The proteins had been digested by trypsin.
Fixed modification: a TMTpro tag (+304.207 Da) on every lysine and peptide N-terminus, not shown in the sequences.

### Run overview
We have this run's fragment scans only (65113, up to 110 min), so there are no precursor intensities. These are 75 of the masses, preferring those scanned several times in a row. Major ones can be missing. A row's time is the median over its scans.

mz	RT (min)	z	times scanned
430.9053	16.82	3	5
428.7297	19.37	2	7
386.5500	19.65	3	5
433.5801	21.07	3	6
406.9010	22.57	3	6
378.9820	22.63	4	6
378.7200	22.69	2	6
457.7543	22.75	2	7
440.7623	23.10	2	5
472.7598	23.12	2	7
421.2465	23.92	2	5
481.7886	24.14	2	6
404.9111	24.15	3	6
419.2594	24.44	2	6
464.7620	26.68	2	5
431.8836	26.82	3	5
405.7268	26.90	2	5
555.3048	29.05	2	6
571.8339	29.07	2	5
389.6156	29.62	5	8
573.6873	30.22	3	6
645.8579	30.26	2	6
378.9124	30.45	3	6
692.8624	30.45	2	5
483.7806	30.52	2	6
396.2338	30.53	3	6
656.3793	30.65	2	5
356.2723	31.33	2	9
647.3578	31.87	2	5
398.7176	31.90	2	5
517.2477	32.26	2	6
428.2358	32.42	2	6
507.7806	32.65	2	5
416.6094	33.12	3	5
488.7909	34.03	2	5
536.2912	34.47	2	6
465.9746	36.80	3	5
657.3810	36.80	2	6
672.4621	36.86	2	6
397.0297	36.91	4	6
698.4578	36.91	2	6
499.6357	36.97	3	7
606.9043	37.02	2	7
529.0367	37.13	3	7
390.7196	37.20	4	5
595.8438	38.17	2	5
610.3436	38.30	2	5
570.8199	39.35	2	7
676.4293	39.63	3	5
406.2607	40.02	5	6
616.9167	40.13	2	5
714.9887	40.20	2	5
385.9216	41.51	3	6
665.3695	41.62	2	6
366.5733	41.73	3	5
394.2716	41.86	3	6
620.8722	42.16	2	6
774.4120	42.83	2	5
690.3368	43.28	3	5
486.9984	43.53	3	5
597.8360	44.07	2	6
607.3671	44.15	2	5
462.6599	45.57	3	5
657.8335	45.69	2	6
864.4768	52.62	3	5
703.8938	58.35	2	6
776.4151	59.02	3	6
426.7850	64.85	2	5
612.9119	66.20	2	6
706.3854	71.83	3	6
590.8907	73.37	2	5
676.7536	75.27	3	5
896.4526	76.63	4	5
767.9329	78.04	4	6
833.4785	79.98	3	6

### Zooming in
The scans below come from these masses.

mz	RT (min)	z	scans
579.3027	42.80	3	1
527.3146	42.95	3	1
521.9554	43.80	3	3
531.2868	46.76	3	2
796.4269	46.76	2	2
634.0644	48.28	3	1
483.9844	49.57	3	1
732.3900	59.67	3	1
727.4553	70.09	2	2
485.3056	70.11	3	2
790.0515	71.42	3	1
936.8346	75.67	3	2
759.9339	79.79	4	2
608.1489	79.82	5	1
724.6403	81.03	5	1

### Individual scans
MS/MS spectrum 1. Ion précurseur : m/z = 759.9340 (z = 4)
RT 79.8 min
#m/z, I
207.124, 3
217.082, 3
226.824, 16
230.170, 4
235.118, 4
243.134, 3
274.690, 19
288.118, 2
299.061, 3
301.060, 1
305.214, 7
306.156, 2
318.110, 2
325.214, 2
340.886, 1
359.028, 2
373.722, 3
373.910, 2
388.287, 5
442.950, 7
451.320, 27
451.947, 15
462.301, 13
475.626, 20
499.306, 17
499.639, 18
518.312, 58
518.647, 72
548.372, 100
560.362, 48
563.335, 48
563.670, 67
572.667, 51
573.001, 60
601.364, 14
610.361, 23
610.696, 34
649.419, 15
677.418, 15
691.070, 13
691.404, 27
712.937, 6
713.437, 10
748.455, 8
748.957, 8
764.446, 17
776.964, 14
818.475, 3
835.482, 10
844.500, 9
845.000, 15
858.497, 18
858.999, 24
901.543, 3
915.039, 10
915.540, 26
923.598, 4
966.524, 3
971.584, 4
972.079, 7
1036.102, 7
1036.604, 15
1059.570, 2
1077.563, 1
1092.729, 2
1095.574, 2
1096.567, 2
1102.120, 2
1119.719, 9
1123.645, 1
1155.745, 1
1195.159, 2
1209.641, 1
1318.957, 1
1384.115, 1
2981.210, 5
Matches:
1) WKPVPHAAGYIIEMADTPK (99%)
What each peak is: int PH-CO = 207.124, int DT = 217.082, int PH = 235.118, int IE = 243.134, y2 2+ = 274.690, int ADT = 288.118, intact tag = 305.214, int PHA = 306.156, int MAD = 318.110, y3 2+ = 325.214, y4-H2O 2+ = 373.722, y1 = 451.320, b6 3+ = 451.947, b2 2+ = 462.301, b7 3+ = 475.626, b8 3+ = 499.306, b8 3+ M+1 = 499.639, b9 3+ = 518.312, b9 3+ M+1 = 518.647, y2 = 548.372, b4 2+ = 560.362, b10 3+ = 572.667, b10 3+ M+1 = 573.001, b11 3+ = 610.361, b11 3+ M+1 = 610.696, y3 = 649.419, b6 2+ = 677.418, b13 3+ = 691.070, b13 3+ M+1 = 691.404, b7 2+ = 712.937, b8 2+ = 748.455, b8 2+ M+1 = 748.957, y4 = 764.446, b9 2+ = 776.964, y5 = 835.482, b10 2+ = 858.497, b10 2+ M+1 = 858.999, b11 2+ = 915.039, b2 = 923.598, y6 = 966.524, b12 2+ = 971.584, b12 2+ M+1 = 972.079, b13 2+ = 1036.102, b13 2+ M+1 = 1036.604, y7-H2O = 1077.563, y7 = 1095.574, y7 M+1 = 1096.567, b4 = 1119.719

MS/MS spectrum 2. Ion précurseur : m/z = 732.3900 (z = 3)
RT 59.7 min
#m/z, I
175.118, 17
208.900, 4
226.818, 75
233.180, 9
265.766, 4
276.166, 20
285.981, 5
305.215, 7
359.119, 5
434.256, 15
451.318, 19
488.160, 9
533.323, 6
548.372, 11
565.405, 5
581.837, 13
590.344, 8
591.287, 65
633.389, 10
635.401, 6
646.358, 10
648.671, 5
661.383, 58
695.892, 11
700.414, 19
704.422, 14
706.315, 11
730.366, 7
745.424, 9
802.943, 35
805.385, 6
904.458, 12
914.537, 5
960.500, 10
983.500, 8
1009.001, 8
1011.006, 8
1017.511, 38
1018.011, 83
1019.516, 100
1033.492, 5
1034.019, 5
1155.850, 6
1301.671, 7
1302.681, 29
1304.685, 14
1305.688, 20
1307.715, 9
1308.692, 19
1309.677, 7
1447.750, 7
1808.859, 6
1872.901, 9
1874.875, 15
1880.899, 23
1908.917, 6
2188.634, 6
Matches:
1) D(-h2o)QAEKEVVDWETR (55%)
2) DQAE(-h2o)KEVVDWETR (30%)
What each peak is (first sequence): y1 = 175.118, y2 = 276.166, intact tag = 305.215, b5 2+ = 581.837, y4 = 591.287, int AEK = 633.389, b6 2+ = 646.358, b7 2+ = 695.892, y5 = 706.315, b4 = 730.366, b8 2+ = 745.424, b9 2+ = 802.943, y6 = 805.385, b11 2+ = 960.500, y8 = 1033.492

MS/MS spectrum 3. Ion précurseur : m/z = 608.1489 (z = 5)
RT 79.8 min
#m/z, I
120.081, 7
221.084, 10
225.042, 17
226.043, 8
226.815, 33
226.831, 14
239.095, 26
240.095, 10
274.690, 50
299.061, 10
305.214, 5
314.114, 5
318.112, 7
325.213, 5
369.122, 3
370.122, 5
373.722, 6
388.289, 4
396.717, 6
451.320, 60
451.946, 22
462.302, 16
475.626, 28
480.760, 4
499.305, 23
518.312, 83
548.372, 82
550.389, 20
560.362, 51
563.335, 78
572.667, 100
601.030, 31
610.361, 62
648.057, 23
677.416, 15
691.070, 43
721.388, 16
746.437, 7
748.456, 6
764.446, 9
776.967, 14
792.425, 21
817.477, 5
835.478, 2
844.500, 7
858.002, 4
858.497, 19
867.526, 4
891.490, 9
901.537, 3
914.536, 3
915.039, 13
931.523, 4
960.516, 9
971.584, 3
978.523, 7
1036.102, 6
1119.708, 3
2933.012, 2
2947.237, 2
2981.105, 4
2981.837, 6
The same neutral mass as scan 1, in a different charge state and at about the same time. The peaks in common include that scan's b13 2+, b13 3+, y1, y2, y2 2+, y3 2+, y4 and y5.
Matches:
1) WKPVPHAAGYIIEMADTPK (99%)
What each peak is: y2 2+ = 274.690, intact tag = 305.214, int MAD = 318.112, y3 2+ = 325.213, y4-H2O 2+ = 373.722, y1 = 451.320, b6 3+ = 451.946, b2 2+ = 462.302, b7 3+ = 475.626, b8 3+ = 499.305, b9 3+ = 518.312, y2 = 548.372, b4 2+ = 560.362, b10 3+ = 572.667, b11 3+ = 610.361, b12 3+ = 648.057, b6 2+ = 677.416, b13 3+ = 691.070, y4-H2O = 746.437, b8 2+ = 748.456, y4 = 764.446, b9 2+ = 776.967, y5-H2O = 817.477, y5 = 835.478, b10 2+ = 858.497, b11 2+ = 915.039, b12 2+ = 971.584, b13 2+ = 1036.102, b4 = 1119.708

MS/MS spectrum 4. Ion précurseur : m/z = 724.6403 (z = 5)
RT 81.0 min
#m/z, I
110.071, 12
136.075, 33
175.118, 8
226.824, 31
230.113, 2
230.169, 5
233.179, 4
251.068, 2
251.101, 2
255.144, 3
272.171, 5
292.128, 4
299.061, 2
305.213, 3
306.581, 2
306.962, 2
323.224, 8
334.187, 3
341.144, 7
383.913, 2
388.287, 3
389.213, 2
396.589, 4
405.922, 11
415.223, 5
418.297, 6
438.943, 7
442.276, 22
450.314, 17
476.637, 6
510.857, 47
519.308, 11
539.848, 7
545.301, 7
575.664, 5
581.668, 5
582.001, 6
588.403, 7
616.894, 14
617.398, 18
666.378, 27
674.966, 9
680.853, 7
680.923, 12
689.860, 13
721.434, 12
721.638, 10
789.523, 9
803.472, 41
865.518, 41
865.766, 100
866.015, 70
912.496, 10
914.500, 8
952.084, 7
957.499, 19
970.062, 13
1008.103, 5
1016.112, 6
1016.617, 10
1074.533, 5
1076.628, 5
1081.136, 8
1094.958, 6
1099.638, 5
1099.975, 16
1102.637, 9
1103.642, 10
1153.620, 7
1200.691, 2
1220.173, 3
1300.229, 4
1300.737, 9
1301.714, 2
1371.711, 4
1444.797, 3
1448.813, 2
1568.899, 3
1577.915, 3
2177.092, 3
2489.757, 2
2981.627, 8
Matches:
1) LGIKPDQVEQYYIDKVPLKR (90%)
What each peak is: Y immonium = 136.075, y1 = 175.118, intact tag = 305.213, b1 = 418.297, y6 3+ = 450.314, b4 2+ = 510.857, b3 = 588.403, b6 2+ = 616.894, b6 2+ M+1 = 617.398, y6 2+ = 674.966, b7 2+ = 680.923, y10 2+ = 952.084, y11 2+ = 1016.112, y11 2+ M+1 = 1016.617, y16 2+ = 1300.229, y16 2+ M+1 = 1300.737

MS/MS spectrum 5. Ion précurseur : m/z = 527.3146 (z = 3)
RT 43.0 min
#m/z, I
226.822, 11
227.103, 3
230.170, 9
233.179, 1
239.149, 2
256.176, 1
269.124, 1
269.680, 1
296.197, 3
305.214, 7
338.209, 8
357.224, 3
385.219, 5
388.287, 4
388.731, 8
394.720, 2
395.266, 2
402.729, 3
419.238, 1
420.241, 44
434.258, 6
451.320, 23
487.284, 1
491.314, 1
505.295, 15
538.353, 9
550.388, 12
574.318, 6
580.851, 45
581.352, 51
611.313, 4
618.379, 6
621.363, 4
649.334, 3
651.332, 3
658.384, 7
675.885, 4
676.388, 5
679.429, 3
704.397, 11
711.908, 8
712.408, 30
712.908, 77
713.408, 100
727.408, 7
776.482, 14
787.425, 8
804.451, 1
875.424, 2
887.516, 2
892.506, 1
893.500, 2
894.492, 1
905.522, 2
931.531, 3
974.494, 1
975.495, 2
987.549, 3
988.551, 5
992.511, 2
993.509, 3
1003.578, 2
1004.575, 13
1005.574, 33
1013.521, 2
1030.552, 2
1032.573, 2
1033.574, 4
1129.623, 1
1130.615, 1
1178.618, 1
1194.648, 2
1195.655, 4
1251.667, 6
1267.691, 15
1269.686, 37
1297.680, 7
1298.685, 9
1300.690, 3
Matches:
1) DVRQ(deam)PEVK (99%)
What each peak is: intact tag = 305.214, b3 2+ = 338.209, int VRQ(deam) = 385.219, b4 2+ = 402.729, b1 = 420.241, y1 = 451.320, a2 = 491.314, y2 = 550.388, y7 2+ = 580.851, y7 2+ M+1 = 581.352, b3-NH3 = 658.384, y3 = 679.429, y4 = 776.482, b4-NH3 = 787.425, b4 = 804.451, y5-H2O = 887.516, y5 = 905.522, b6-NH3 = 1013.521, b6 = 1030.552, b7 = 1129.623

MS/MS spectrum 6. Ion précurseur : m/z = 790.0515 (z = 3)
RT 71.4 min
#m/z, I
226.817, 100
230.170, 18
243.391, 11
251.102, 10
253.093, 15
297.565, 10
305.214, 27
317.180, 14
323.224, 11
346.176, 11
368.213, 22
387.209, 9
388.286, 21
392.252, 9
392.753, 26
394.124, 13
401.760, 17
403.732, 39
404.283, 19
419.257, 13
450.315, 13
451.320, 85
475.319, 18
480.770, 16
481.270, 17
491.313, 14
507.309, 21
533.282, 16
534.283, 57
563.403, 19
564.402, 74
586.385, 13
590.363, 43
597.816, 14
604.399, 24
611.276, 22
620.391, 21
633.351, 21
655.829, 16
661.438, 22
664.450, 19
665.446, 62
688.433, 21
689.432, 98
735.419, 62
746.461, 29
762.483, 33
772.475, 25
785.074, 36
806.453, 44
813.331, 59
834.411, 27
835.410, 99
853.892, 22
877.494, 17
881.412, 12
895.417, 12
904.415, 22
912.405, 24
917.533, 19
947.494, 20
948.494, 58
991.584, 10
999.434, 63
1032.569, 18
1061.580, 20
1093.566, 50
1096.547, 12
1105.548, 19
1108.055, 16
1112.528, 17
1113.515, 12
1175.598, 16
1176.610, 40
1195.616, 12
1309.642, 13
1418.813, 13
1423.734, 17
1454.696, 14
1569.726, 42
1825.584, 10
Matches:
1) TTIDAATDYLSVSDESGYR (99%)
What each peak is: intact tag = 305.214, b2 = 507.309, y5 = 611.276, b3 = 620.391, b4 = 735.419, b5 = 806.453, y7 = 813.331, b6 = 877.494, y8 = 912.405, y9 = 999.434, b8 = 1093.566, y10 = 1112.528

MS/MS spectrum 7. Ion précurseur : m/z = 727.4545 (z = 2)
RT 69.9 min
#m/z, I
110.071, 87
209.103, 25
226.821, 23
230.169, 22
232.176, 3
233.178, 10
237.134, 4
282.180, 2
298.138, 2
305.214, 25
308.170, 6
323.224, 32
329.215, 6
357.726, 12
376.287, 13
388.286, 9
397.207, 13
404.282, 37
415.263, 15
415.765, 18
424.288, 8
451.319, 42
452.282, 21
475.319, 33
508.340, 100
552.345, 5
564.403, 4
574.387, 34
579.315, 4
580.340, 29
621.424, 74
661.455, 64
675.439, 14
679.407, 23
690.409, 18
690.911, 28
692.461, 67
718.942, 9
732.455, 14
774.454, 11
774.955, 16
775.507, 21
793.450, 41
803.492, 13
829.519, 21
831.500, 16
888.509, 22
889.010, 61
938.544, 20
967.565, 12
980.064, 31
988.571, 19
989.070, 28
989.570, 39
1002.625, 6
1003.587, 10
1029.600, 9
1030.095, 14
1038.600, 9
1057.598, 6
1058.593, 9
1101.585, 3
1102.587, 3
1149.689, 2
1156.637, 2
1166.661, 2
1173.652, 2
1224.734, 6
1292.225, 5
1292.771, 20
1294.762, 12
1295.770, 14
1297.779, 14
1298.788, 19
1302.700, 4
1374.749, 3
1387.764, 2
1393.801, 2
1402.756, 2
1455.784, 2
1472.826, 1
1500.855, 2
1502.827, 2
Matches:
1) FQVNPLK (99%)
What each peak is: intact tag = 305.214, a1 = 424.288, y1 = 451.319, b1 = 452.282, a2 = 552.345, y2 = 564.403, b2 = 580.340, y3 = 661.455, b3 = 679.407, parent-NH3 2+ = 718.942, b4 = 793.450, y6 = 1002.625, b6 = 1003.587

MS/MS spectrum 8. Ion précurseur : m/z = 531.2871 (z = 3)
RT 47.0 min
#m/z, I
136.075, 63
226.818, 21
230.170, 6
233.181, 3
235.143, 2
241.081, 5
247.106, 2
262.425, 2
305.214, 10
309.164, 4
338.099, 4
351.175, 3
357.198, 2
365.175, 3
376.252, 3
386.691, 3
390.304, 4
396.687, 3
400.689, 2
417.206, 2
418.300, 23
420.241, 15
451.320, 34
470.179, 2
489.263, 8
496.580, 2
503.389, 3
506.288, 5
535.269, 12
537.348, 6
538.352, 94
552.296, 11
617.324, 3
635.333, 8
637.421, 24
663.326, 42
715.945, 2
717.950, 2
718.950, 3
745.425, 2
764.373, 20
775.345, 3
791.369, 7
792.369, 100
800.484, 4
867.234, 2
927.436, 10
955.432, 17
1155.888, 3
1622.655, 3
Matches:
1) DS(fo)QEYVSK (85%)
What each peak is: Y immonium = 136.075, intact tag = 305.214, b1 = 420.241, y1 = 451.320, b2 = 535.269, y2 = 538.352, a3 = 635.333, y3 = 637.421, b3 = 663.326, a4 = 764.373, b4-NH3 = 775.345, b4 = 792.369, y4 = 800.484, a5 = 927.436, b5 = 955.432

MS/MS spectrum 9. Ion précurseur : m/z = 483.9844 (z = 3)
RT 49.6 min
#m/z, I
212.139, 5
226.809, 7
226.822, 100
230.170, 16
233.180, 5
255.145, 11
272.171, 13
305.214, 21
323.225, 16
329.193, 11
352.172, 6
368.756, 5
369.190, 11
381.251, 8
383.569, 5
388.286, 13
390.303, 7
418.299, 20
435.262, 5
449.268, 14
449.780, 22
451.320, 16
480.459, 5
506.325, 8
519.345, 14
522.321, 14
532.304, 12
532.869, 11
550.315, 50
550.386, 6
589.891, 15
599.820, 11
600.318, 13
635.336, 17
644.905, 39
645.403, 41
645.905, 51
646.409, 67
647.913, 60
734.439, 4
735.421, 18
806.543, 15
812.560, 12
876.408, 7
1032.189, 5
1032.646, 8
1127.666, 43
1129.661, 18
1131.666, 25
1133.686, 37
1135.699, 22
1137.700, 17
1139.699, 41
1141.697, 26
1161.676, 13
Matches:
1) ITIKNPR (45%)
What each peak is: y2-NH3 = 255.145, y2 = 272.171, intact tag = 305.214, y3-NH3 = 369.190, a1 = 390.303, b1 = 418.299, b2 = 519.345, b4 2+ = 532.869, b5 2+ = 589.891, y6 = 1032.646

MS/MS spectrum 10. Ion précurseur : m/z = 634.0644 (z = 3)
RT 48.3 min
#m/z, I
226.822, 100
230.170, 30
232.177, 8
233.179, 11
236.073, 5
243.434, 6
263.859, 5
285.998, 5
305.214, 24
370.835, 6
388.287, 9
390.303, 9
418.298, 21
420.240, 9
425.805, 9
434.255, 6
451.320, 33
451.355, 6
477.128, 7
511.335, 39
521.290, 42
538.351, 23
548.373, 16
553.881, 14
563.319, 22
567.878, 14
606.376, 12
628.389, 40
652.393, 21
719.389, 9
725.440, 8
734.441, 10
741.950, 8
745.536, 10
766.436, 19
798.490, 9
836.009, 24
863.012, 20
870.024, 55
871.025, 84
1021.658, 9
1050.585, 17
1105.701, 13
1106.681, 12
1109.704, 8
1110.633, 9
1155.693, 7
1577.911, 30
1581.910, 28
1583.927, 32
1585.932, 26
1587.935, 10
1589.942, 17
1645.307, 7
Matches:
1) IKGNLNNSK (99%)
What each peak is: intact tag = 305.214, a1 = 390.303, b1 = 418.298, b2 2+ = 425.805, y1 = 451.320, b4 2+ = 511.335, y2 = 538.351, b5 2+ = 567.878, parent-NH3 3+ = 628.389, y3 = 652.393, b8 2+ = 725.440, y8 2+ = 741.950, y4 = 766.436, b4 = 1021.658, y7 = 1050.585

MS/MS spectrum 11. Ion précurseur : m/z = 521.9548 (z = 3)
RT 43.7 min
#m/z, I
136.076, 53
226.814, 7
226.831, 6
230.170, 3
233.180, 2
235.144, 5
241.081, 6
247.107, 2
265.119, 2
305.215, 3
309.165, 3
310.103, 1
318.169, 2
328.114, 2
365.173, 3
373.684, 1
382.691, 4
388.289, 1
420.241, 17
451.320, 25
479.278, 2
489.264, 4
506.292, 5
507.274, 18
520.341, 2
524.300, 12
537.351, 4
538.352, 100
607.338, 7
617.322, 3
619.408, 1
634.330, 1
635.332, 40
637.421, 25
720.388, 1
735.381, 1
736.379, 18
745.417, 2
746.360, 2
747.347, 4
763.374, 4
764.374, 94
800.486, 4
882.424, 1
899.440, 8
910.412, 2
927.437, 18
Against scan 8, the neutral mass is about 28.00 Da lighter. The peaks in common include that scan's b1, y1, y2, y3 and y4. Shifted by that mass: scan 8's b2 to 507.274, b3 to 635.332, b4 to 764.374, b5 to 927.437.
Matches:
1) DSQEYVSK (99%)
What each peak is: Y immonium = 136.076, intact tag = 305.215, b1 = 420.241, y1 = 451.320, a2 = 479.278, b2-H2O = 489.264, b2 = 507.274, y2-H2O = 520.341, y2 = 538.352, a3 = 607.338, b3-H2O = 617.322, y3-H2O = 619.408, b3 = 635.332, y3 = 637.421, a4 = 736.379, b4-H2O = 746.360, b4-NH3 = 747.347, b4 = 764.374, y4 = 800.486, a5 = 899.440, b5-NH3 = 910.412, b5 = 927.437

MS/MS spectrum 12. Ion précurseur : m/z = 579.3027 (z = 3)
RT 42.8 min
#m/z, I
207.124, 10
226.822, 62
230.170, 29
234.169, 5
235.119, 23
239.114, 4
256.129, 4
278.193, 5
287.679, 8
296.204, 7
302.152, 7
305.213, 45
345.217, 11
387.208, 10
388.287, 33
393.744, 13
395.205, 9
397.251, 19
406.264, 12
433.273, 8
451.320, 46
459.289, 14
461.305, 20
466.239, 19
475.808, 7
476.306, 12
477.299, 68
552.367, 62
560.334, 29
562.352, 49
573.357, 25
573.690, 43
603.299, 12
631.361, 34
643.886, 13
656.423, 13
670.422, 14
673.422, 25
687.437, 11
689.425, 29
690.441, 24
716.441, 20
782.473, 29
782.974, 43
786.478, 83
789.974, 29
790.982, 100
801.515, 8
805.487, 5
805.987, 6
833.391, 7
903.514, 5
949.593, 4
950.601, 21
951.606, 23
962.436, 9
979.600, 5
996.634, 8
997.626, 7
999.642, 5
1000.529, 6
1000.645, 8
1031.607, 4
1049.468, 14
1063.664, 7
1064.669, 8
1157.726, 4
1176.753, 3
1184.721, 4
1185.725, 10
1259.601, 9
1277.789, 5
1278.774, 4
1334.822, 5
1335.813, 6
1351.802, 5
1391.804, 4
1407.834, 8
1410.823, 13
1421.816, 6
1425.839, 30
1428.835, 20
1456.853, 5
Matches:
1) TAPLSEETHAYGR (90%)
What each peak is: y5 2+ = 302.152, intact tag = 305.213, y3 = 395.205, b1 = 406.264, b2-H2O = 459.289, y4 = 466.239, b2 = 477.299, y5 = 603.299, b4 = 687.437, y7 = 833.391, b6 = 903.514, y8 = 962.436, y9 = 1049.468, y11 = 1259.601

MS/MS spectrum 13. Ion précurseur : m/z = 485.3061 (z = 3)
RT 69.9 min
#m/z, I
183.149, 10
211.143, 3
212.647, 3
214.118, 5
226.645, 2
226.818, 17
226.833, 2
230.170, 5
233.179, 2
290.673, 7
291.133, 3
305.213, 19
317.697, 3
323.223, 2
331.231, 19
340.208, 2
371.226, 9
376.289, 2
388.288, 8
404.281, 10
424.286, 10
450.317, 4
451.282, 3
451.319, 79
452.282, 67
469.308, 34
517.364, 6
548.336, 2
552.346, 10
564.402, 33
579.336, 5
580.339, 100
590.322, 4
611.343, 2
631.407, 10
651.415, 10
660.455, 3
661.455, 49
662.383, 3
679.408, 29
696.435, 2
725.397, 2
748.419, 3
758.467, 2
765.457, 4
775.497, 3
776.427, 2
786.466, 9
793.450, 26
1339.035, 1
Same neutral mass as scan 7, in a different charge state and at about the same time. The peaks in common include scan 7's b1, b2, b3, b4, y1, y2 and y3.
Matches:
1) FQVNPLK (99%)
What each peak is: int PL-CO = 183.149, int PL = 211.143, int VN = 214.118, intact tag = 305.213, y3 2+ = 331.231, a1 = 424.286, y1 = 451.319, b1 = 452.282, a2 = 552.346, y2 = 564.402, b2 = 580.339, a3 = 651.415, y3 = 661.455, b3-NH3 = 662.383, b3 = 679.408, y4-NH3 = 758.467, a4 = 765.457, y4 = 775.497, b4-NH3 = 776.427, b4 = 793.450

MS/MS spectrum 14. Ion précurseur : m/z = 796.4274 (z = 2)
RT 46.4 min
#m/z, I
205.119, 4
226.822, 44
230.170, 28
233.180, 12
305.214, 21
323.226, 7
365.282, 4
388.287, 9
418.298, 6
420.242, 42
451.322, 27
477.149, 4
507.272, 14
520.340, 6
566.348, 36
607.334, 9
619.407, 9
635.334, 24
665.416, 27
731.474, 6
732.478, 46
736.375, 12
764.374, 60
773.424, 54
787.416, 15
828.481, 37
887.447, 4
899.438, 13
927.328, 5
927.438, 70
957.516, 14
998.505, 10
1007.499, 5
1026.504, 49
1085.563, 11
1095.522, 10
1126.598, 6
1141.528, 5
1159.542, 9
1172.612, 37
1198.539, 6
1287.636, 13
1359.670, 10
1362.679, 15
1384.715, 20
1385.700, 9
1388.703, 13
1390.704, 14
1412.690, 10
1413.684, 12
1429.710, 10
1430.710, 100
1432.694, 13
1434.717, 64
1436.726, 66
Against scan 11, this peptide measures about 28.00 Da heavier. The peaks in common include scan 11's b1, b2, b3, b4, b5 and y1. Moved by the same mass: scan 11's y2 to 566.348, y3 to 665.416, y4 to 828.481.
Matches:
1) DSQEYVS(fo)K (90%)
What each peak is: intact tag = 305.214, b1 = 420.242, y1 = 451.322, b2 = 507.272, y2 = 566.348, a3 = 607.334, b3 = 635.334, y3 = 665.416, a4 = 736.375, b4 = 764.374, parent-H2O 2+ = 787.416, y4 = 828.481, a5 = 899.438, b5 = 927.438, y5 = 957.516, a6 = 998.505, b6 = 1026.504, y6 = 1085.563, b7 = 1141.528, y7 = 1172.612

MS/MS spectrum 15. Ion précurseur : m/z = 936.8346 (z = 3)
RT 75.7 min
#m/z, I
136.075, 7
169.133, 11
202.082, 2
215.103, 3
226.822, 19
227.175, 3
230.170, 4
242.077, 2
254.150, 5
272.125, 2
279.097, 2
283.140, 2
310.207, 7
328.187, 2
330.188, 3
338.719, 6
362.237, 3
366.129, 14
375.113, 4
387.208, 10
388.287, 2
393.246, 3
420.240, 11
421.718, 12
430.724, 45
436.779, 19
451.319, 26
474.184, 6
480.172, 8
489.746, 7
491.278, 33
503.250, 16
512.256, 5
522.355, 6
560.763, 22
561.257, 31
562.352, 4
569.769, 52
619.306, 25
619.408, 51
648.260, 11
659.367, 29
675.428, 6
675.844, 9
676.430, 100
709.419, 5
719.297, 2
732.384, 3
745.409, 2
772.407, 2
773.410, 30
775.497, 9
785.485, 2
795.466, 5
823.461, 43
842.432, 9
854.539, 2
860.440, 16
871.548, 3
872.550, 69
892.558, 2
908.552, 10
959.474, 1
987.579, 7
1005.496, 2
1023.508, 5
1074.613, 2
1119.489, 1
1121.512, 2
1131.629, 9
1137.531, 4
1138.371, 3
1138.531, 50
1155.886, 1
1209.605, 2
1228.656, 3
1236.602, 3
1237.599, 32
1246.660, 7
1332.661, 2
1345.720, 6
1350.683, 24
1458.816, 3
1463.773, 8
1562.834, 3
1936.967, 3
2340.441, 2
Matches:
1) DAAPNSYDVIIVDGSDPVGPAK (75%)
2) DAPANSYDVIIVDGSDPVGPAK (10%)
What each peak is (first sequence): Y immonium = 136.075, int NS = 202.082, int DV = 215.103, int II = 227.175, int PVG = 254.150, int VDG = 272.125, int YD = 279.097, int APN = 283.140, y3 2+ = 310.207, int DVI = 328.187, y4 2+ = 338.719, int SYD = 366.129, int DGSD = 375.113, b1 = 420.240, y6 2+ = 436.779, y1 = 451.319, int NSYD = 480.172, b2 = 491.278, y2 = 522.355, y3 = 619.408, b4 = 659.367, y4 = 676.430, b5 = 773.410, y5 = 775.497, b6-H2O = 842.432, b6 = 860.440, y6 = 872.550, y7 = 987.579, b7-H2O = 1005.496, b7 = 1023.508, y8 = 1074.613, b8-NH3 = 1121.512, y9 = 1131.629, b8 = 1138.531, a9 = 1209.605, y10-H2O = 1228.656, b9 = 1237.599, y10 = 1246.660, y11 = 1345.720, b10 = 1350.683, y12 = 1458.816, b11 = 1463.773, b12 = 1562.834

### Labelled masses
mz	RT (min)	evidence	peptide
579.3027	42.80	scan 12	TAPLSEETHAYGR
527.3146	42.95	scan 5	DVRQ(deam)PEVK
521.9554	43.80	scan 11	DSQEYVSK
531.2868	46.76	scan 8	DS(fo)QEYVSK
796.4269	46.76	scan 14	DSQEYVS(fo)K
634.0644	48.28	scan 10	IKGNLNNSK
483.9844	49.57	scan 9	ITIKNPR (only a guess)
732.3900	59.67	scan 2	D(-h2o)QAEKEVVDWETR (site uncertain)
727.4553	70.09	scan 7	FQVNPLK
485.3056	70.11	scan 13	FQVNPLK
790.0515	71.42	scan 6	TTIDAATDYLSVSDESGYR
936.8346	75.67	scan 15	DAAPNSYDVIIVDGSDPVGPAK (uncertain)
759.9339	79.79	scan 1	WKPVPHAAGYIIEMADTPK
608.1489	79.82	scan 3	WKPVPHAAGYIIEMADTPK
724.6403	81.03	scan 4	LGIKPDQVEQYYIDKVPLKR